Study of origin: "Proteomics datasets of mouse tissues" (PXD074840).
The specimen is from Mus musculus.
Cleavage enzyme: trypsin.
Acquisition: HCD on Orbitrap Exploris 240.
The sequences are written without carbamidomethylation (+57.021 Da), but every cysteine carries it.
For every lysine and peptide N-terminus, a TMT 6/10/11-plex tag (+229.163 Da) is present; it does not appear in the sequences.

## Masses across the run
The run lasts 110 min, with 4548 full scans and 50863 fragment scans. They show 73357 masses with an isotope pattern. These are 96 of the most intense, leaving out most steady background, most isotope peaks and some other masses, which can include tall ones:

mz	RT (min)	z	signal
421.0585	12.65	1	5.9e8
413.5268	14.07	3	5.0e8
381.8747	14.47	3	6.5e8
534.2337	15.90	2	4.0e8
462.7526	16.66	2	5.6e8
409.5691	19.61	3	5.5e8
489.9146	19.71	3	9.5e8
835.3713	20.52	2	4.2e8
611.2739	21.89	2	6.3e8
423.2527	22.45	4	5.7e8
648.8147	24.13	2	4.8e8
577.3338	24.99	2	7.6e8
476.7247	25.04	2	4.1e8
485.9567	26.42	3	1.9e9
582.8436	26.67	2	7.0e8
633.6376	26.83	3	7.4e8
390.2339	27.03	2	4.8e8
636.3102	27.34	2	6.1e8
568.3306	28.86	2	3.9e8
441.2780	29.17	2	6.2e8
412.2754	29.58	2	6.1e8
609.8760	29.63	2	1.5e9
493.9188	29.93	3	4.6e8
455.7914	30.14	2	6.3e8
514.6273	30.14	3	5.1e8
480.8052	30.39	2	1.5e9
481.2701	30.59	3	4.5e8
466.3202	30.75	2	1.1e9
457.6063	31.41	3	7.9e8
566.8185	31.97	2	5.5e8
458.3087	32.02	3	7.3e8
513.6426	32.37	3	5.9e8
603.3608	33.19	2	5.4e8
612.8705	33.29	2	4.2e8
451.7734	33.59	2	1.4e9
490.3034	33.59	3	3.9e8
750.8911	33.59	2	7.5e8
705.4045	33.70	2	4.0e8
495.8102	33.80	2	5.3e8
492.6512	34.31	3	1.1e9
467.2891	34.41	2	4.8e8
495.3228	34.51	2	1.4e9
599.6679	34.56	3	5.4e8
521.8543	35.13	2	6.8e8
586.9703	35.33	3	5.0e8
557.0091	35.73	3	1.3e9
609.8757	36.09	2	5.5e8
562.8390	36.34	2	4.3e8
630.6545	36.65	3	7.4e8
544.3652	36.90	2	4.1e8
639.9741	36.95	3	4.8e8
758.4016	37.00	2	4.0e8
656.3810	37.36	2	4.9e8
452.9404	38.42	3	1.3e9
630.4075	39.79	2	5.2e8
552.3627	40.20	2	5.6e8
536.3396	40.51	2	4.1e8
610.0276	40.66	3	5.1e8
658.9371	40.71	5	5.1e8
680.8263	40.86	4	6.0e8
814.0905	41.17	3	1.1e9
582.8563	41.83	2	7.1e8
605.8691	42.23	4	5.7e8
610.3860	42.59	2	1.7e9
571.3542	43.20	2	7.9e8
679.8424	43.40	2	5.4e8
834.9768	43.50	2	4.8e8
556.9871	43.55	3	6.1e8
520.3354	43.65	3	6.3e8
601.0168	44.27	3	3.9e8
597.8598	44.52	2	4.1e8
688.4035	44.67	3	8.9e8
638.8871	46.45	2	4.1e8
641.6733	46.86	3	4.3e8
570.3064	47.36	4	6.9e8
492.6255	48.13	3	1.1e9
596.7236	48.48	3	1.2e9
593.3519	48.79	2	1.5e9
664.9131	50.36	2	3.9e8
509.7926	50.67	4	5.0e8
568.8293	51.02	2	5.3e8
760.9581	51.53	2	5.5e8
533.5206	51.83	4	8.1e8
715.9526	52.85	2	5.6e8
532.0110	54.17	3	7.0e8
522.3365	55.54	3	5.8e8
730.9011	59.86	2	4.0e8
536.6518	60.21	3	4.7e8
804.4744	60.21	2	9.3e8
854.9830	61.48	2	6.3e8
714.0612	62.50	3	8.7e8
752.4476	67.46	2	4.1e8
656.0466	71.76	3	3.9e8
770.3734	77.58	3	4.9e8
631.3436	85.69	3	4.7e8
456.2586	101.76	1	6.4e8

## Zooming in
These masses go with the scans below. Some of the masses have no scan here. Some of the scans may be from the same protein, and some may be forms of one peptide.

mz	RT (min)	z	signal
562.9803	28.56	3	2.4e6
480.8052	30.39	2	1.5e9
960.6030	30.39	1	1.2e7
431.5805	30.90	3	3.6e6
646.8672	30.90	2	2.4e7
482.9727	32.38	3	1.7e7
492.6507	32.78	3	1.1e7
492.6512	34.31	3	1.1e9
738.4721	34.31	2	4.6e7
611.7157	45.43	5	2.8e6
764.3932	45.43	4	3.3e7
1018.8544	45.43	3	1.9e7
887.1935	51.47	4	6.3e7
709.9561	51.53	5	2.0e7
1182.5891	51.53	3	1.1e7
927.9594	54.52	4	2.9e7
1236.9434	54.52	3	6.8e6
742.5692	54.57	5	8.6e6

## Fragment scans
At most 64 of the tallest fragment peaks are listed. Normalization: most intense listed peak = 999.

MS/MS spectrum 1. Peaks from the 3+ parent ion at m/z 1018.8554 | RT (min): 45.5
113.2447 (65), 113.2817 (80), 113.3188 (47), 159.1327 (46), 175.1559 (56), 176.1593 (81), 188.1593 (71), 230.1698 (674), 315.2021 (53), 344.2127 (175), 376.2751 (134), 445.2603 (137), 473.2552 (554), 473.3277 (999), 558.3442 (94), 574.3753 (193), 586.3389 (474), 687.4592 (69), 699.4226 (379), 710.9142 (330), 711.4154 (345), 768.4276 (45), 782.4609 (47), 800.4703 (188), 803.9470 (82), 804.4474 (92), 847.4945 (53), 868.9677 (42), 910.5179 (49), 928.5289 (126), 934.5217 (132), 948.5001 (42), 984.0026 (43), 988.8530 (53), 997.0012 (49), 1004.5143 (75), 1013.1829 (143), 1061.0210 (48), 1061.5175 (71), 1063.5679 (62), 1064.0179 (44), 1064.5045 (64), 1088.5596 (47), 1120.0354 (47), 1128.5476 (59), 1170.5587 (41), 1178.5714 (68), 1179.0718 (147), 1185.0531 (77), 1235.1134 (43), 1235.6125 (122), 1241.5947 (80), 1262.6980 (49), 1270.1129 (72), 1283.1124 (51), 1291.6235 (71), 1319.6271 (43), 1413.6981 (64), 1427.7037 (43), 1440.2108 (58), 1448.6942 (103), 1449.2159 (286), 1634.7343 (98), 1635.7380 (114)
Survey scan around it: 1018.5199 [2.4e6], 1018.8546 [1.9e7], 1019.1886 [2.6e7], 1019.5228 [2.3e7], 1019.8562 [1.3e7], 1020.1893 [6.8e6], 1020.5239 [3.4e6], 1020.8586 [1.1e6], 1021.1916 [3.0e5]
Peptide call: NEILTQCCAEADKESCLTPK [99%]
What each peak is:
376.2751	y1
473.3277	y2
574.3753	y3
687.4592	y4
847.4945	y5
934.5217	y6
1063.5679	y7
710.9142	y8^2
768.4276	y9^2
803.9470	y10^2
984.0026	y13^2
1064.0179	y14^2
1178.5714	y16^2
1235.1134	y17^2
344.2127	b1
473.2552	b2
586.3389	b3
699.4226	b4
800.4703	b5
928.5289	b6
1088.5596	b7
1319.6271	b9
1634.7343	b12
1061.0210	b14^2
1291.6235	b18^2
782.4609	b5-18
910.5179	b6-18
1283.1124	b18-17^2
445.2603	a2
558.3442	a3
1013.1829	p-17^3
230.1698	tag ion
711.4154	y8^2 M+1
804.4474	y10^2 M+1
1061.5175	b14^2 M+1
1179.0718	y16^2 M+1
1235.6125	y17^2 M+1
1635.7380	b12 M+1

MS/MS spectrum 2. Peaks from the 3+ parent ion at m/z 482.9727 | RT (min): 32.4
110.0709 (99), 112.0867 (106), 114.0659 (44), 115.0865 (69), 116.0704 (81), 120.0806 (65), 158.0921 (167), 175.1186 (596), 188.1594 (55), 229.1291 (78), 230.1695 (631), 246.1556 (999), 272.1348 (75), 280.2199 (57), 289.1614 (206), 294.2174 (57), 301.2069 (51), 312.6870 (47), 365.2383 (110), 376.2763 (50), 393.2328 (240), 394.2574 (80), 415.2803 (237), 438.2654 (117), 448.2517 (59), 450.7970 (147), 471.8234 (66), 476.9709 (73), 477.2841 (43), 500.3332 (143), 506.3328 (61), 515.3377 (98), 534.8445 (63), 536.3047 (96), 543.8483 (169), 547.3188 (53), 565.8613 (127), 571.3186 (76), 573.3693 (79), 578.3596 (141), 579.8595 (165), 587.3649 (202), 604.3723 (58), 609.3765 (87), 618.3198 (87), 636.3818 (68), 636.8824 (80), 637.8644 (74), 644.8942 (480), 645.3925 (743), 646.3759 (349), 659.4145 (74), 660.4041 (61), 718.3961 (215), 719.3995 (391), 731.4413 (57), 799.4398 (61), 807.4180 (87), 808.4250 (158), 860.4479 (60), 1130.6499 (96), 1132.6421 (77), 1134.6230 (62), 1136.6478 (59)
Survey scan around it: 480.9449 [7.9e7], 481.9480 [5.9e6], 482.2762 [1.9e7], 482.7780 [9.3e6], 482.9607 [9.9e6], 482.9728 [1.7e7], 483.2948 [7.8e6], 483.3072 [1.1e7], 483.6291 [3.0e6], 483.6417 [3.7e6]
Peptide call: EKALVSSVR [95%]
What each peak is:
175.1186	y1
448.2517	y4
547.3188	y5
660.4041	y6
731.4413	y7
394.2574	b3^2
450.7970	b4^2
500.3332	b5^2
543.8483	b6^2
587.3649	b7^2
158.0921	y1-17
534.8445	b6-18^2
578.3596	b7-18^2
476.9709	p-18^3
112.0867	imm R-17
230.1695	tag ion

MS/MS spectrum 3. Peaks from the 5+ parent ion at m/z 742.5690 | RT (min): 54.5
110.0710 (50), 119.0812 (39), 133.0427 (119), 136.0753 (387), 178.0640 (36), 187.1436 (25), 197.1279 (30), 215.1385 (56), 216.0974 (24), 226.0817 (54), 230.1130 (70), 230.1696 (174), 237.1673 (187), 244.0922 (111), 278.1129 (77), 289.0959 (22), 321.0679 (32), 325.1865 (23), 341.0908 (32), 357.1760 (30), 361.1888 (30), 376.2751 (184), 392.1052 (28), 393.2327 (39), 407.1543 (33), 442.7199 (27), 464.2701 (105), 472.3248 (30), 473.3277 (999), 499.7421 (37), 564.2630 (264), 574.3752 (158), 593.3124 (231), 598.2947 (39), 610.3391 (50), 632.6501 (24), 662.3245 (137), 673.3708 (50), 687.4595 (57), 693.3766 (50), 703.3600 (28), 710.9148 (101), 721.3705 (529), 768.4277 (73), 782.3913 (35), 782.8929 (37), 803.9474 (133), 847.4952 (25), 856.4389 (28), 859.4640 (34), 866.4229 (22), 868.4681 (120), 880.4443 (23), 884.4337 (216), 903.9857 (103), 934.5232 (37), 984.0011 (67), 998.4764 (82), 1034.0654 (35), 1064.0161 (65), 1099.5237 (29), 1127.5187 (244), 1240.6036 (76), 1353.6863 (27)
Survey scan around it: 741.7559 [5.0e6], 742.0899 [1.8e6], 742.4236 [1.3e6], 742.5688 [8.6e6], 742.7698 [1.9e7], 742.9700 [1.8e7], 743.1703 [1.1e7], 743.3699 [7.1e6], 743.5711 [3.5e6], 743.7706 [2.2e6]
Compared with scan 1, this peptide measures about 654.26 Da heavier. Shared peaks include that scan's y4, y5, y6, y8^2, y9^2, y10^2, y13^2 and y14^2. Moved by the same mass: that scan's b1 to 998.4764 (b6 here), b2 to 1127.5187 (b7 here), b3 to 1240.6036 (b8 here), b4 to 1353.6863 (b9 here).
Peptide call: YAEQYNEILTQCCAEADKESCLTPK [99%]
What each peak is:
376.2751	y1
473.3277	y2
237.1673	y2^2
574.3752	y3
687.4595	y4
847.4952	y5
934.5232	y6
710.9148	y8^2
768.4277	y9^2
803.9474	y10^2
868.4681	y11^2
903.9857	y12^2
984.0011	y13^2
1064.0161	y14^2
393.2327	b1
464.2701	b2
593.3124	b3
721.3705	b4
884.4337	b5
998.4764	b6
1127.5187	b7
1240.6036	b8
1353.6863	b9
859.4640	y11-18^2
703.3600	b4-18
866.4229	b5-18
693.3766	a4
856.4389	a5
1099.5237	a7
187.1436	internal-LT-28
197.1279	internal-LT-18
215.1385	internal-LT
216.0974	internal-NE-28
226.0817	internal-NE-18
230.1130	internal-TQ
244.0922	internal-NE
278.1129	internal-YN
289.0959	internal-QC
321.0679	internal-CC
357.1760	internal-NEI
392.1052	internal-CCA
407.1543	internal-YNE
673.3708	internal-EADK
133.0427	imm C(cam)
136.0753	imm Y
230.1696	tag ion

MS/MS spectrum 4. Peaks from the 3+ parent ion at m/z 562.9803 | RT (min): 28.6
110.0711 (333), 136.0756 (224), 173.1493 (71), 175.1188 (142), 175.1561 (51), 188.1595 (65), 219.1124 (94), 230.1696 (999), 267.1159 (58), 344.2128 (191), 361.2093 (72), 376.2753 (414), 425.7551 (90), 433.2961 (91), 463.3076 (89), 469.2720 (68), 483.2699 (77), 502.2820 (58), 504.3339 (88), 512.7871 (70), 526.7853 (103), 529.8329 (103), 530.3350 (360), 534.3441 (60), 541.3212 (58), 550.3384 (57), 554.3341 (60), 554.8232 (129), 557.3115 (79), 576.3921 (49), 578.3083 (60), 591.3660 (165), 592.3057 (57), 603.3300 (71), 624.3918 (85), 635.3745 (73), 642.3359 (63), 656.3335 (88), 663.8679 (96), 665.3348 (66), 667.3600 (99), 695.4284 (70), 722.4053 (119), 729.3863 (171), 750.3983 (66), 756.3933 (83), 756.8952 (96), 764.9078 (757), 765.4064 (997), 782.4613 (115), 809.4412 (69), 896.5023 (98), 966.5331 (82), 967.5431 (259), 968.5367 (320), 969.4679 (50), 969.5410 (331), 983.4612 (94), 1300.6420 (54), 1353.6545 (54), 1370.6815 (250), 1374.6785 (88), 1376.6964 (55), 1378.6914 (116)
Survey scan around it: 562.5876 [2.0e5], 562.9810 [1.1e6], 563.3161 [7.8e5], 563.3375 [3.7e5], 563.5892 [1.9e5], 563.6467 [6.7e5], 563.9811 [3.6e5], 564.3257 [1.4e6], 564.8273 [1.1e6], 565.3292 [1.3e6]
Peptide call: MKCSSMQK [90%]
What each peak is:
376.2753	y1
504.3339	y2
635.3745	y3
722.4053	y4
809.4412	y5
969.4679	y6
663.8679	y7^2
361.2093	b1
483.2699	b4^2
526.7853	b5^2
592.3057	b6^2
656.3335	b7^2
557.3115	p-17^3
230.1696	tag ion

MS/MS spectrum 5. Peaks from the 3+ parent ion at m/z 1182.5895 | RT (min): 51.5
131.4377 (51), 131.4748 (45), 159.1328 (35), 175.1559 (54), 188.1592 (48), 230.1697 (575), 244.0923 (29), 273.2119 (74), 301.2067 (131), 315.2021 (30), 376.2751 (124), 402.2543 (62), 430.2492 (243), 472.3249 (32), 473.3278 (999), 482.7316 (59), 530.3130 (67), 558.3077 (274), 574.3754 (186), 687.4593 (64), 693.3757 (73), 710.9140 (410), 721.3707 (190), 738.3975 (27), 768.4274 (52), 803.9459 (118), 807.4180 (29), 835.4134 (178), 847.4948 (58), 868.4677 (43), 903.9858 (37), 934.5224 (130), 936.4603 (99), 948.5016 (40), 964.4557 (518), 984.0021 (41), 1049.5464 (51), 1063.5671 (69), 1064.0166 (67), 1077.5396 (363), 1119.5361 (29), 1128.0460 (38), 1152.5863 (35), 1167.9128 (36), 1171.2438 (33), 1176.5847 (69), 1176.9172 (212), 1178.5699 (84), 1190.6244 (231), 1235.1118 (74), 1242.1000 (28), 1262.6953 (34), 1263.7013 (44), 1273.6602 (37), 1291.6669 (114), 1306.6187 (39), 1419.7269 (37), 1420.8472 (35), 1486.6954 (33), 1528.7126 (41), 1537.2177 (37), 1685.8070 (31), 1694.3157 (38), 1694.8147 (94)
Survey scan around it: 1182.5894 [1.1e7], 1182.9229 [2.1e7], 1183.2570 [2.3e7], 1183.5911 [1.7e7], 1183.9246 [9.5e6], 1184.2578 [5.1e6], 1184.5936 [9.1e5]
Against scan 3, the neutral mass is about 163.06 Da lighter. The peaks in common include scan 3's y6, y8^2, y9^2, y10^2, y11^2, y12^2, y13^2 and y14^2. Moved by the same mass: scan 3's b2 to 301.2067 (b1 here), b3 to 430.2492 (b2 here), b4 to 558.3077 (b3 here), b5 to 721.3707 (b4 here), b6 to 835.4134 (b5 here).
Peptide call: AEQYNEILTQCCAEADKESCLTPK [99%]
What each peak is:
376.2751	y1
473.3278	y2
574.3754	y3
687.4593	y4
847.4948	y5
934.5224	y6
1063.5671	y7
710.9140	y8^2
768.4274	y9^2
803.9459	y10^2
868.4677	y11^2
903.9858	y12^2
984.0021	y13^2
1064.0166	y14^2
1128.0460	y15^2
1178.5699	y16^2
1235.1118	y17^2
301.2067	b1
430.2492	b2
558.3077	b3
721.3707	b4
835.4134	b5
964.4557	b6
1077.5396	b7
1190.6244	b8
1291.6669	b9
1419.7269	b10
1242.1000	b17^2
1306.6187	b18^2
1486.6954	b21^2
1537.2177	b22^2
1119.5361	y15-17^2
1273.6602	b9-18
1528.7126	b22-17^2
273.2119	a1
402.2543	a2
530.3130	a3
693.3757	a4
807.4180	a5
936.4603	a6
1049.5464	a7
1176.5847	p-18^3
1176.9172	p-17^3
244.0923	internal-NE
230.1697	tag ion

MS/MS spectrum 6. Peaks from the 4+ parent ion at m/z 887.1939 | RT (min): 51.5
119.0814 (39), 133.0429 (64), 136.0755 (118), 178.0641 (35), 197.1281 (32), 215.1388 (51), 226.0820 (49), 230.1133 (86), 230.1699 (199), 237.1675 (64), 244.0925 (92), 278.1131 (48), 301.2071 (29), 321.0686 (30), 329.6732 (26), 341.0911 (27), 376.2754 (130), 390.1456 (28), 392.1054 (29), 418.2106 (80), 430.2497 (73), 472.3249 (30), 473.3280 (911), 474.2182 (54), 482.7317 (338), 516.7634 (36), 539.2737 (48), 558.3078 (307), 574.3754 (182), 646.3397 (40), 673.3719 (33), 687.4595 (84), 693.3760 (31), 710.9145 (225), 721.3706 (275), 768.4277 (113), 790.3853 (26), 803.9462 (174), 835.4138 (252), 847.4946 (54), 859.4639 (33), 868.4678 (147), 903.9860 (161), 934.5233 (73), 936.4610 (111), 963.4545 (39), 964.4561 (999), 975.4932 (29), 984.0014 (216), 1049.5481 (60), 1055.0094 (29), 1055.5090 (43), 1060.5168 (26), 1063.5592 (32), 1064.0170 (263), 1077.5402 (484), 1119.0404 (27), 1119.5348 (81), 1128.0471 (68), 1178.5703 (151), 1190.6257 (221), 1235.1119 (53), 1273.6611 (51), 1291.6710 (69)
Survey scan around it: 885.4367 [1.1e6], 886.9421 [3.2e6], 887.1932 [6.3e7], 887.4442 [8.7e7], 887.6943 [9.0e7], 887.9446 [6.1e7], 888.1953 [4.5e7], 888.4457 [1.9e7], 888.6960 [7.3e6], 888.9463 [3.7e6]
The same neutral mass as scan 5, in a different charge state and at about the same time. Shared peaks include that scan's y10^2, y11^2, y12^2, y13^2, y14^2, y15^2, y16^2 and y17^2.
Peptide call: AEQYNEILTQCCAEADKESCLTPK [99%]
What each peak is:
376.2754	y1
473.3280	y2
237.1675	y2^2
574.3754	y3
687.4595	y4
847.4946	y5
934.5233	y6
1063.5592	y7
710.9145	y8^2
768.4277	y9^2
803.9462	y10^2
868.4678	y11^2
903.9860	y12^2
984.0014	y13^2
1064.0170	y14^2
1128.0471	y15^2
1178.5703	y16^2
1235.1119	y17^2
301.2071	b1
430.2497	b2
558.3078	b3
721.3706	b4
835.4138	b5
964.4561	b6
1077.5402	b7
1190.6257	b8
1291.6710	b9
859.4639	y11-18^2
975.4932	y13-17^2
1055.0094	y14-18^2
1055.5090	y14-17^2
1119.0404	y15-18^2
1119.5348	y15-17^2
1060.5168	b7-17
1273.6611	b9-18
693.3760	a4
936.4610	a6
1049.5481	a7
197.1281	internal-LT-18
215.1388	internal-LT
226.0820	internal-NE-18
230.1133	internal-TQ
244.0925	internal-NE
278.1131	internal-YN
321.0686	internal-CC
390.1456	internal-TQC
392.1054	internal-CCA
673.3719	internal-EADK
133.0429	imm C(cam)
136.0755	imm Y
230.1699	tag ion

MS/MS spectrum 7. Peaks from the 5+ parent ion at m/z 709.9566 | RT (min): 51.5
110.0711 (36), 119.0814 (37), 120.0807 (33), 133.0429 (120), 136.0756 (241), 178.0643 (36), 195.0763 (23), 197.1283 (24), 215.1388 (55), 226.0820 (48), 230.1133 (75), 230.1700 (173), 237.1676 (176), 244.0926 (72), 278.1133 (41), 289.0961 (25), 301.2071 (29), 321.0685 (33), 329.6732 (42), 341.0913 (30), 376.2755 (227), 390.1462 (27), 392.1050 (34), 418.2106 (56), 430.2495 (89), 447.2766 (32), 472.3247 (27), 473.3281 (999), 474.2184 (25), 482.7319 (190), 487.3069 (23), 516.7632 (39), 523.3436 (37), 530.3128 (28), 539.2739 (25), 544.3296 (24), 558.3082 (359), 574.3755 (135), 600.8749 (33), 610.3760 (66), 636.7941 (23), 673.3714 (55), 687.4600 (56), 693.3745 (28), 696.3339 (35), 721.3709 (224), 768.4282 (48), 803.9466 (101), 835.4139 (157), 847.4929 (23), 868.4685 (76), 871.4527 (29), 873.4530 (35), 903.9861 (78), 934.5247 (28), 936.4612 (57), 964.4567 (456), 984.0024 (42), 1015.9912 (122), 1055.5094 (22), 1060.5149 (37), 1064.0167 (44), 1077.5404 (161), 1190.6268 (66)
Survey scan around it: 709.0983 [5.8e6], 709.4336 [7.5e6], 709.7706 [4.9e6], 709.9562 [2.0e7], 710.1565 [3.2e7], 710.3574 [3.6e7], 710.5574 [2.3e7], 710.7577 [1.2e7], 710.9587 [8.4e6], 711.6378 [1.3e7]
The same neutral mass as scan 5, at another charge and at about the same time. The peaks in common include scan 5's y5, y6, y9^2, y10^2, y11^2, y12^2, y13^2 and y14^2.
Peptide call: AEQYNEILTQCCAEADKESCLTPK [99%]
What each peak is:
376.2755	y1
473.3281	y2
237.1676	y2^2
574.3755	y3
687.4600	y4
847.4929	y5
934.5247	y6
768.4282	y9^2
803.9466	y10^2
868.4685	y11^2
903.9861	y12^2
984.0024	y13^2
1064.0167	y14^2
301.2071	b1
430.2495	b2
558.3082	b3
721.3709	b4
835.4139	b5
964.4567	b6
1077.5404	b7
1190.6268	b8
1055.5094	y14-17^2
1060.5149	b7-17
530.3128	a3
693.3745	a4
936.4612	a6
197.1283	internal-LT-18
215.1388	internal-LT
226.0820	internal-NE-18
230.1133	internal-TQ
244.0926	internal-NE
278.1133	internal-YN
289.0961	internal-QC
321.0685	internal-CC
390.1462	internal-TQC
392.1050	internal-CCA
487.3069	internal-KE
544.3296	internal-ADK
673.3714	internal-EADK
133.0429	imm C(cam)
136.0756	imm Y
230.1700	tag ion

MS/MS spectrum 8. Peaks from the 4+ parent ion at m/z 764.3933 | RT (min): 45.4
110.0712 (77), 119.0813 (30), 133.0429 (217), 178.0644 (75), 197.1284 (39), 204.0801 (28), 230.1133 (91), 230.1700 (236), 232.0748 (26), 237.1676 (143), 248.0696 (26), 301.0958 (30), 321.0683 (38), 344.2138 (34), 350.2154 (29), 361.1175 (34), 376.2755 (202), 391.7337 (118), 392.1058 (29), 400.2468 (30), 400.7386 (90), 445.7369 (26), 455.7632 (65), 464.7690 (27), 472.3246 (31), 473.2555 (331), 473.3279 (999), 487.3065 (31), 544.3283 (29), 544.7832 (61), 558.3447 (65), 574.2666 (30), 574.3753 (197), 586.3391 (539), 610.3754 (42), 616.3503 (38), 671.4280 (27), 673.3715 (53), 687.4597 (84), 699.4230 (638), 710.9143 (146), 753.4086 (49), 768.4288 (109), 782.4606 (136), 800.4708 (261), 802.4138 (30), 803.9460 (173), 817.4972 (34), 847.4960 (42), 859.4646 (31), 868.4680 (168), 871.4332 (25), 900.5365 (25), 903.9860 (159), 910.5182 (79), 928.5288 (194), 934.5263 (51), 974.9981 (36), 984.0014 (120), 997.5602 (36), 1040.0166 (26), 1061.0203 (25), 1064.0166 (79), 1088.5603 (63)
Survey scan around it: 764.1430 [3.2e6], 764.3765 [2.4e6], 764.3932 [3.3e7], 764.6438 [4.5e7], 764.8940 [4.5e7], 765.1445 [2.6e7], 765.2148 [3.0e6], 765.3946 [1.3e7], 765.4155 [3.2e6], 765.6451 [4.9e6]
The same neutral mass as scan 1, in a different charge state and at about the same time. Shared peaks include scan 1's y4, y5, y6, y8^2, y9^2, y10^2, y13^2 and y14^2.
Peptide call: NEILTQCCAEADKESCLTPK [99%]
What each peak is:
376.2755	y1
473.3279	y2
237.1676	y2^2
574.3753	y3
687.4597	y4
847.4960	y5
934.5263	y6
710.9143	y8^2
768.4288	y9^2
803.9460	y10^2
868.4680	y11^2
903.9860	y12^2
984.0014	y13^2
1064.0166	y14^2
344.2138	b1
473.2555	b2
586.3391	b3
699.4230	b4
800.4708	b5
928.5288	b6
1088.5603	b7
1061.0203	b14^2
859.4646	y11-18^2
974.9981	y13-18^2
782.4606	b5-18
910.5182	b6-18
558.3447	a3
671.4280	a4
900.5365	a6
204.0801	internal-CA-28
230.1133	internal-TQ
232.0748	internal-CA
248.0696	internal-SC
321.0683	internal-CC
361.1175	internal-CAE
392.1058	internal-CCA
487.3065	internal-KE
544.3283	internal-ADK
673.3715	internal-EADK
133.0429	imm C(cam)
230.1700	tag ion

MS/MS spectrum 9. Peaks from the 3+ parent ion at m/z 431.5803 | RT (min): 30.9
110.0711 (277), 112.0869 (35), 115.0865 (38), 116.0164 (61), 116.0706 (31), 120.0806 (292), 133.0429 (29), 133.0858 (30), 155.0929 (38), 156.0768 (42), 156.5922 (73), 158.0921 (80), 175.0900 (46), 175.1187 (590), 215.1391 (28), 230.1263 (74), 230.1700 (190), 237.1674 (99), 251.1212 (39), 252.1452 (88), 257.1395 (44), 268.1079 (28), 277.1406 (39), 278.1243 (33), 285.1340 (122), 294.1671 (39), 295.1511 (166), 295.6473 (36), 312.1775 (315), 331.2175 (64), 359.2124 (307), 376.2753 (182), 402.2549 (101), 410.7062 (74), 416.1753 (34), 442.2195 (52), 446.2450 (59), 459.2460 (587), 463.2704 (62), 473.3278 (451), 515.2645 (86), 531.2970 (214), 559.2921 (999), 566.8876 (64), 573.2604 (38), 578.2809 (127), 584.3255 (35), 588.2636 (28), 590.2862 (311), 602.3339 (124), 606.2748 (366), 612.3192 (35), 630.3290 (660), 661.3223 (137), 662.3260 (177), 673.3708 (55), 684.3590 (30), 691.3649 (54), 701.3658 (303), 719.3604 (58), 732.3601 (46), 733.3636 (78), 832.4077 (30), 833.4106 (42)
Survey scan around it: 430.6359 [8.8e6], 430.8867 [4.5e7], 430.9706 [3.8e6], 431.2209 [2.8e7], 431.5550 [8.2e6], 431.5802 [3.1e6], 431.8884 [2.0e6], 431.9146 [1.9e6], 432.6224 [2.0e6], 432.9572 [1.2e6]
Compared with scan 8, the neutral mass is about 1761.83 Da lighter. Shared peaks include that scan's y1, y2 and y2^2.
Peptide call: ESCLTPK [99%]
What each peak is:
376.2753	y1
473.3278	y2
237.1674	y2^2
359.2124	b1
446.2450	b2
606.2748	b3
719.3604	b4
588.2636	b3-18
331.2175	a1
578.2809	a3
691.3649	a4
133.0429	imm C(cam)
230.1700	tag ion
Probably co-isolated: EAEAAMFHR, 3+, precursor 430.89. Ions: y1 175.1187, y2 312.1775, y3 459.2460, b3 559.2921, y4 590.2862, b4 630.3290, y5 661.3223, b5 701.3658, y6 732.3601, b6 832.4077

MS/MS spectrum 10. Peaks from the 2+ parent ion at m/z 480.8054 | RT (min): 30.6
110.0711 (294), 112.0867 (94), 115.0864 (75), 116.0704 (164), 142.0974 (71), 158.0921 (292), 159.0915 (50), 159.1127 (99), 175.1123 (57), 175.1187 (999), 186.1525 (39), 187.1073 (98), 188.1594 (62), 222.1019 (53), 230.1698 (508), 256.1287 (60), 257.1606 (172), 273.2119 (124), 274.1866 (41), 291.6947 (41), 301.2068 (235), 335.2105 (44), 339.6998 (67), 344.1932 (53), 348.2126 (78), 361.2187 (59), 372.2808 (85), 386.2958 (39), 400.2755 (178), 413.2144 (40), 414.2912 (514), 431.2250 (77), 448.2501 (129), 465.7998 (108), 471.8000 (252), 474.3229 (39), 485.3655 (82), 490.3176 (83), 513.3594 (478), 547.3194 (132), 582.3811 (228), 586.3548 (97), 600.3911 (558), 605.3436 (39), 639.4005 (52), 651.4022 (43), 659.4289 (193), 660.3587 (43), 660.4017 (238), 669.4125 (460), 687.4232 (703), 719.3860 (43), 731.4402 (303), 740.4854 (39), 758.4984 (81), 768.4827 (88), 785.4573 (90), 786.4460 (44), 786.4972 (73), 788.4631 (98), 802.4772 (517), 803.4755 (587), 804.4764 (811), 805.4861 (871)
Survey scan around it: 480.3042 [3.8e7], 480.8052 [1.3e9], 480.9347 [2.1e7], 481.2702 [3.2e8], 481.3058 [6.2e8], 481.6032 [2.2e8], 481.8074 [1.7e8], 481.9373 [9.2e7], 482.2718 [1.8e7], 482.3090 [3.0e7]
Compared with scan 2, this peptide measures about 486.30 Da lighter. The peaks in common include that scan's y1, y4, y5 and y6.
Peptide call: ALVSSVR [99%]
What each peak is:
175.1187	y1
274.1866	y2
361.2187	y3
448.2501	y4
547.3194	y5
660.4017	y6
301.2068	b1
414.2912	b2
513.3594	b3
600.3911	b4
687.4232	b5
786.4972	b6
158.0921	y1-17
257.1606	y2-17
344.1932	y3-17
431.2250	y4-17
582.3811	b4-18
669.4125	b5-18
768.4827	b6-18
273.2119	a1
386.2958	a2
485.3655	a3
659.4289	a5
758.4984	a6
471.8000	p-18^2
159.1127	internal-VS-28
187.1073	internal-VS
112.0867	imm R-17
230.1698	tag ion

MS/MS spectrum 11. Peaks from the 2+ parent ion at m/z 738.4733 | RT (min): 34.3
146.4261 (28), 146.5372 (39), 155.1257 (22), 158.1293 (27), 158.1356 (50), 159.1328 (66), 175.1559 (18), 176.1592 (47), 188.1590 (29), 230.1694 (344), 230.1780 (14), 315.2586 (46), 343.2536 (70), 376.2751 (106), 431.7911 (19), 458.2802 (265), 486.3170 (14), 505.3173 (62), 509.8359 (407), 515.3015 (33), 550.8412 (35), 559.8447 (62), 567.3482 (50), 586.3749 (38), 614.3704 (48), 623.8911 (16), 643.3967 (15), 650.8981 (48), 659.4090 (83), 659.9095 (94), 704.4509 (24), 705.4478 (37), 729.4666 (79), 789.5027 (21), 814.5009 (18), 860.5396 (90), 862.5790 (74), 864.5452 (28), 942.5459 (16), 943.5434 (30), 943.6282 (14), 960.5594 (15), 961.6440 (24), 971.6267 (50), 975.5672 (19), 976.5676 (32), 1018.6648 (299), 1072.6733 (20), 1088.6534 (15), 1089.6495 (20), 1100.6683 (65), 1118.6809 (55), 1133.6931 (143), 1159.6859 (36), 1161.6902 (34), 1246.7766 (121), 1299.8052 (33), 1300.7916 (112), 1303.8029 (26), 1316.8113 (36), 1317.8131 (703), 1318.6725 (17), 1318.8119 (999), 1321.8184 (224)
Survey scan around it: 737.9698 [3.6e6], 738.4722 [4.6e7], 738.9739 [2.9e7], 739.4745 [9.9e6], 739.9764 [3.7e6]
Peptide call: LDGVKEK [99%]
What each peak is:
376.2751	y1
505.3173	y2
862.5790	y3
961.6440	y4
1018.6648	y5
509.8359	y5^2
1133.6931	y6
567.3482	y6^2
343.2536	b1
458.2802	b2
515.3015	b3
614.3704	b4
971.6267	b5
486.3170	b5^2
1100.6683	b6
550.8412	b6^2
943.6282	y4-18
315.2586	a1
586.3749	a4
1072.6733	a6
729.4666	p-18^2
643.3967	internal-GVKE
230.1694	tag ion

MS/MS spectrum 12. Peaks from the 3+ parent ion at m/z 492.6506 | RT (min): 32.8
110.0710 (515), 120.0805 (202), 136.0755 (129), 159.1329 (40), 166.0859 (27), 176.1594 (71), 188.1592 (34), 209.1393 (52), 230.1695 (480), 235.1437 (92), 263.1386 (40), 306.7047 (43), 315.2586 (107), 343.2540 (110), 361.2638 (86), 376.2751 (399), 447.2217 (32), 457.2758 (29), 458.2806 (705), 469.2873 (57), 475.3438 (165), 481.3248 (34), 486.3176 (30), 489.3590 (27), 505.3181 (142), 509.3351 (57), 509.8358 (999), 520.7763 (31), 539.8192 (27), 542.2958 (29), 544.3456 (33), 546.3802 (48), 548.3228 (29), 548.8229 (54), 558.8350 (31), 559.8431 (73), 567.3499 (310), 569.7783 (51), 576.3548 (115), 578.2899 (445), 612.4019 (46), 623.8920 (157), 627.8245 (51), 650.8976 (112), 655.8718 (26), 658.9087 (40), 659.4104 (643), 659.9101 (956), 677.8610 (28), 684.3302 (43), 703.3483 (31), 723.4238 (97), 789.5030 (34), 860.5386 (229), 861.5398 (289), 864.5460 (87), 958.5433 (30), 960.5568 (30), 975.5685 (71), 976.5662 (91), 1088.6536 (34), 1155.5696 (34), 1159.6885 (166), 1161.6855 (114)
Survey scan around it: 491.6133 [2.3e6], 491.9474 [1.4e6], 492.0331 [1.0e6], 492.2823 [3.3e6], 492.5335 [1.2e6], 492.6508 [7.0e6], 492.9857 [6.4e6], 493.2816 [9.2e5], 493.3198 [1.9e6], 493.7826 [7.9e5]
The same neutral mass as scan 11, at another charge. The peaks in common include that scan's b1, b2, b5^2, y1, y2, y5^2 and y6^2.
Peptide call: LDGVKEK [95%]
What each peak is:
376.2751	y1
505.3181	y2
481.3248	y4^2
509.8358	y5^2
567.3499	y6^2
343.2540	b1
458.2806	b2
486.3176	b5^2
558.8350	y6-17^2
315.2586	a1
230.1695	tag ion

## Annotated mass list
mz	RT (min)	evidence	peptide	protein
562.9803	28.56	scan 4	MKCSSMQK	Alb
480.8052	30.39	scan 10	ALVSSVR	Alb
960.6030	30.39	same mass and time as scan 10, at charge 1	ALVSSVR	Alb
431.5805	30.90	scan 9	ESCLTPK	Alb
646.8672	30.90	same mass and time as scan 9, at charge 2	ESCLTPK	Alb
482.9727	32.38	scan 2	EKALVSSVR	Alb
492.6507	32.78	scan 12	LDGVKEK	Alb
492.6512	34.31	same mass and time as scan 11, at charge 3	LDGVKEK	Alb
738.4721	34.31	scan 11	LDGVKEK	Alb
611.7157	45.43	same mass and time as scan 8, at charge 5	NEILTQCCAEADKESCLTPK	Alb
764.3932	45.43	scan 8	NEILTQCCAEADKESCLTPK	Alb
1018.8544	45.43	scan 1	NEILTQCCAEADKESCLTPK	Alb
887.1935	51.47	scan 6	AEQYNEILTQCCAEADKESCLTPK	Alb
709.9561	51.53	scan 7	AEQYNEILTQCCAEADKESCLTPK	Alb
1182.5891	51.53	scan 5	AEQYNEILTQCCAEADKESCLTPK	Alb
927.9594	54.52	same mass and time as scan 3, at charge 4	YAEQYNEILTQCCAEADKESCLTPK	Alb
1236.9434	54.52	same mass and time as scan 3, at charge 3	YAEQYNEILTQCCAEADKESCLTPK	Alb
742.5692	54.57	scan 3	YAEQYNEILTQCCAEADKESCLTPK	Alb

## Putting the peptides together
- Scans 1, 2, 3, 4, 5, 6, 7, 8, 9, 10, 11 and 12: 8 peptides of Albumin (Alb, P07724). These scans cover residues 181-219 and 222-229 of its 608 residues.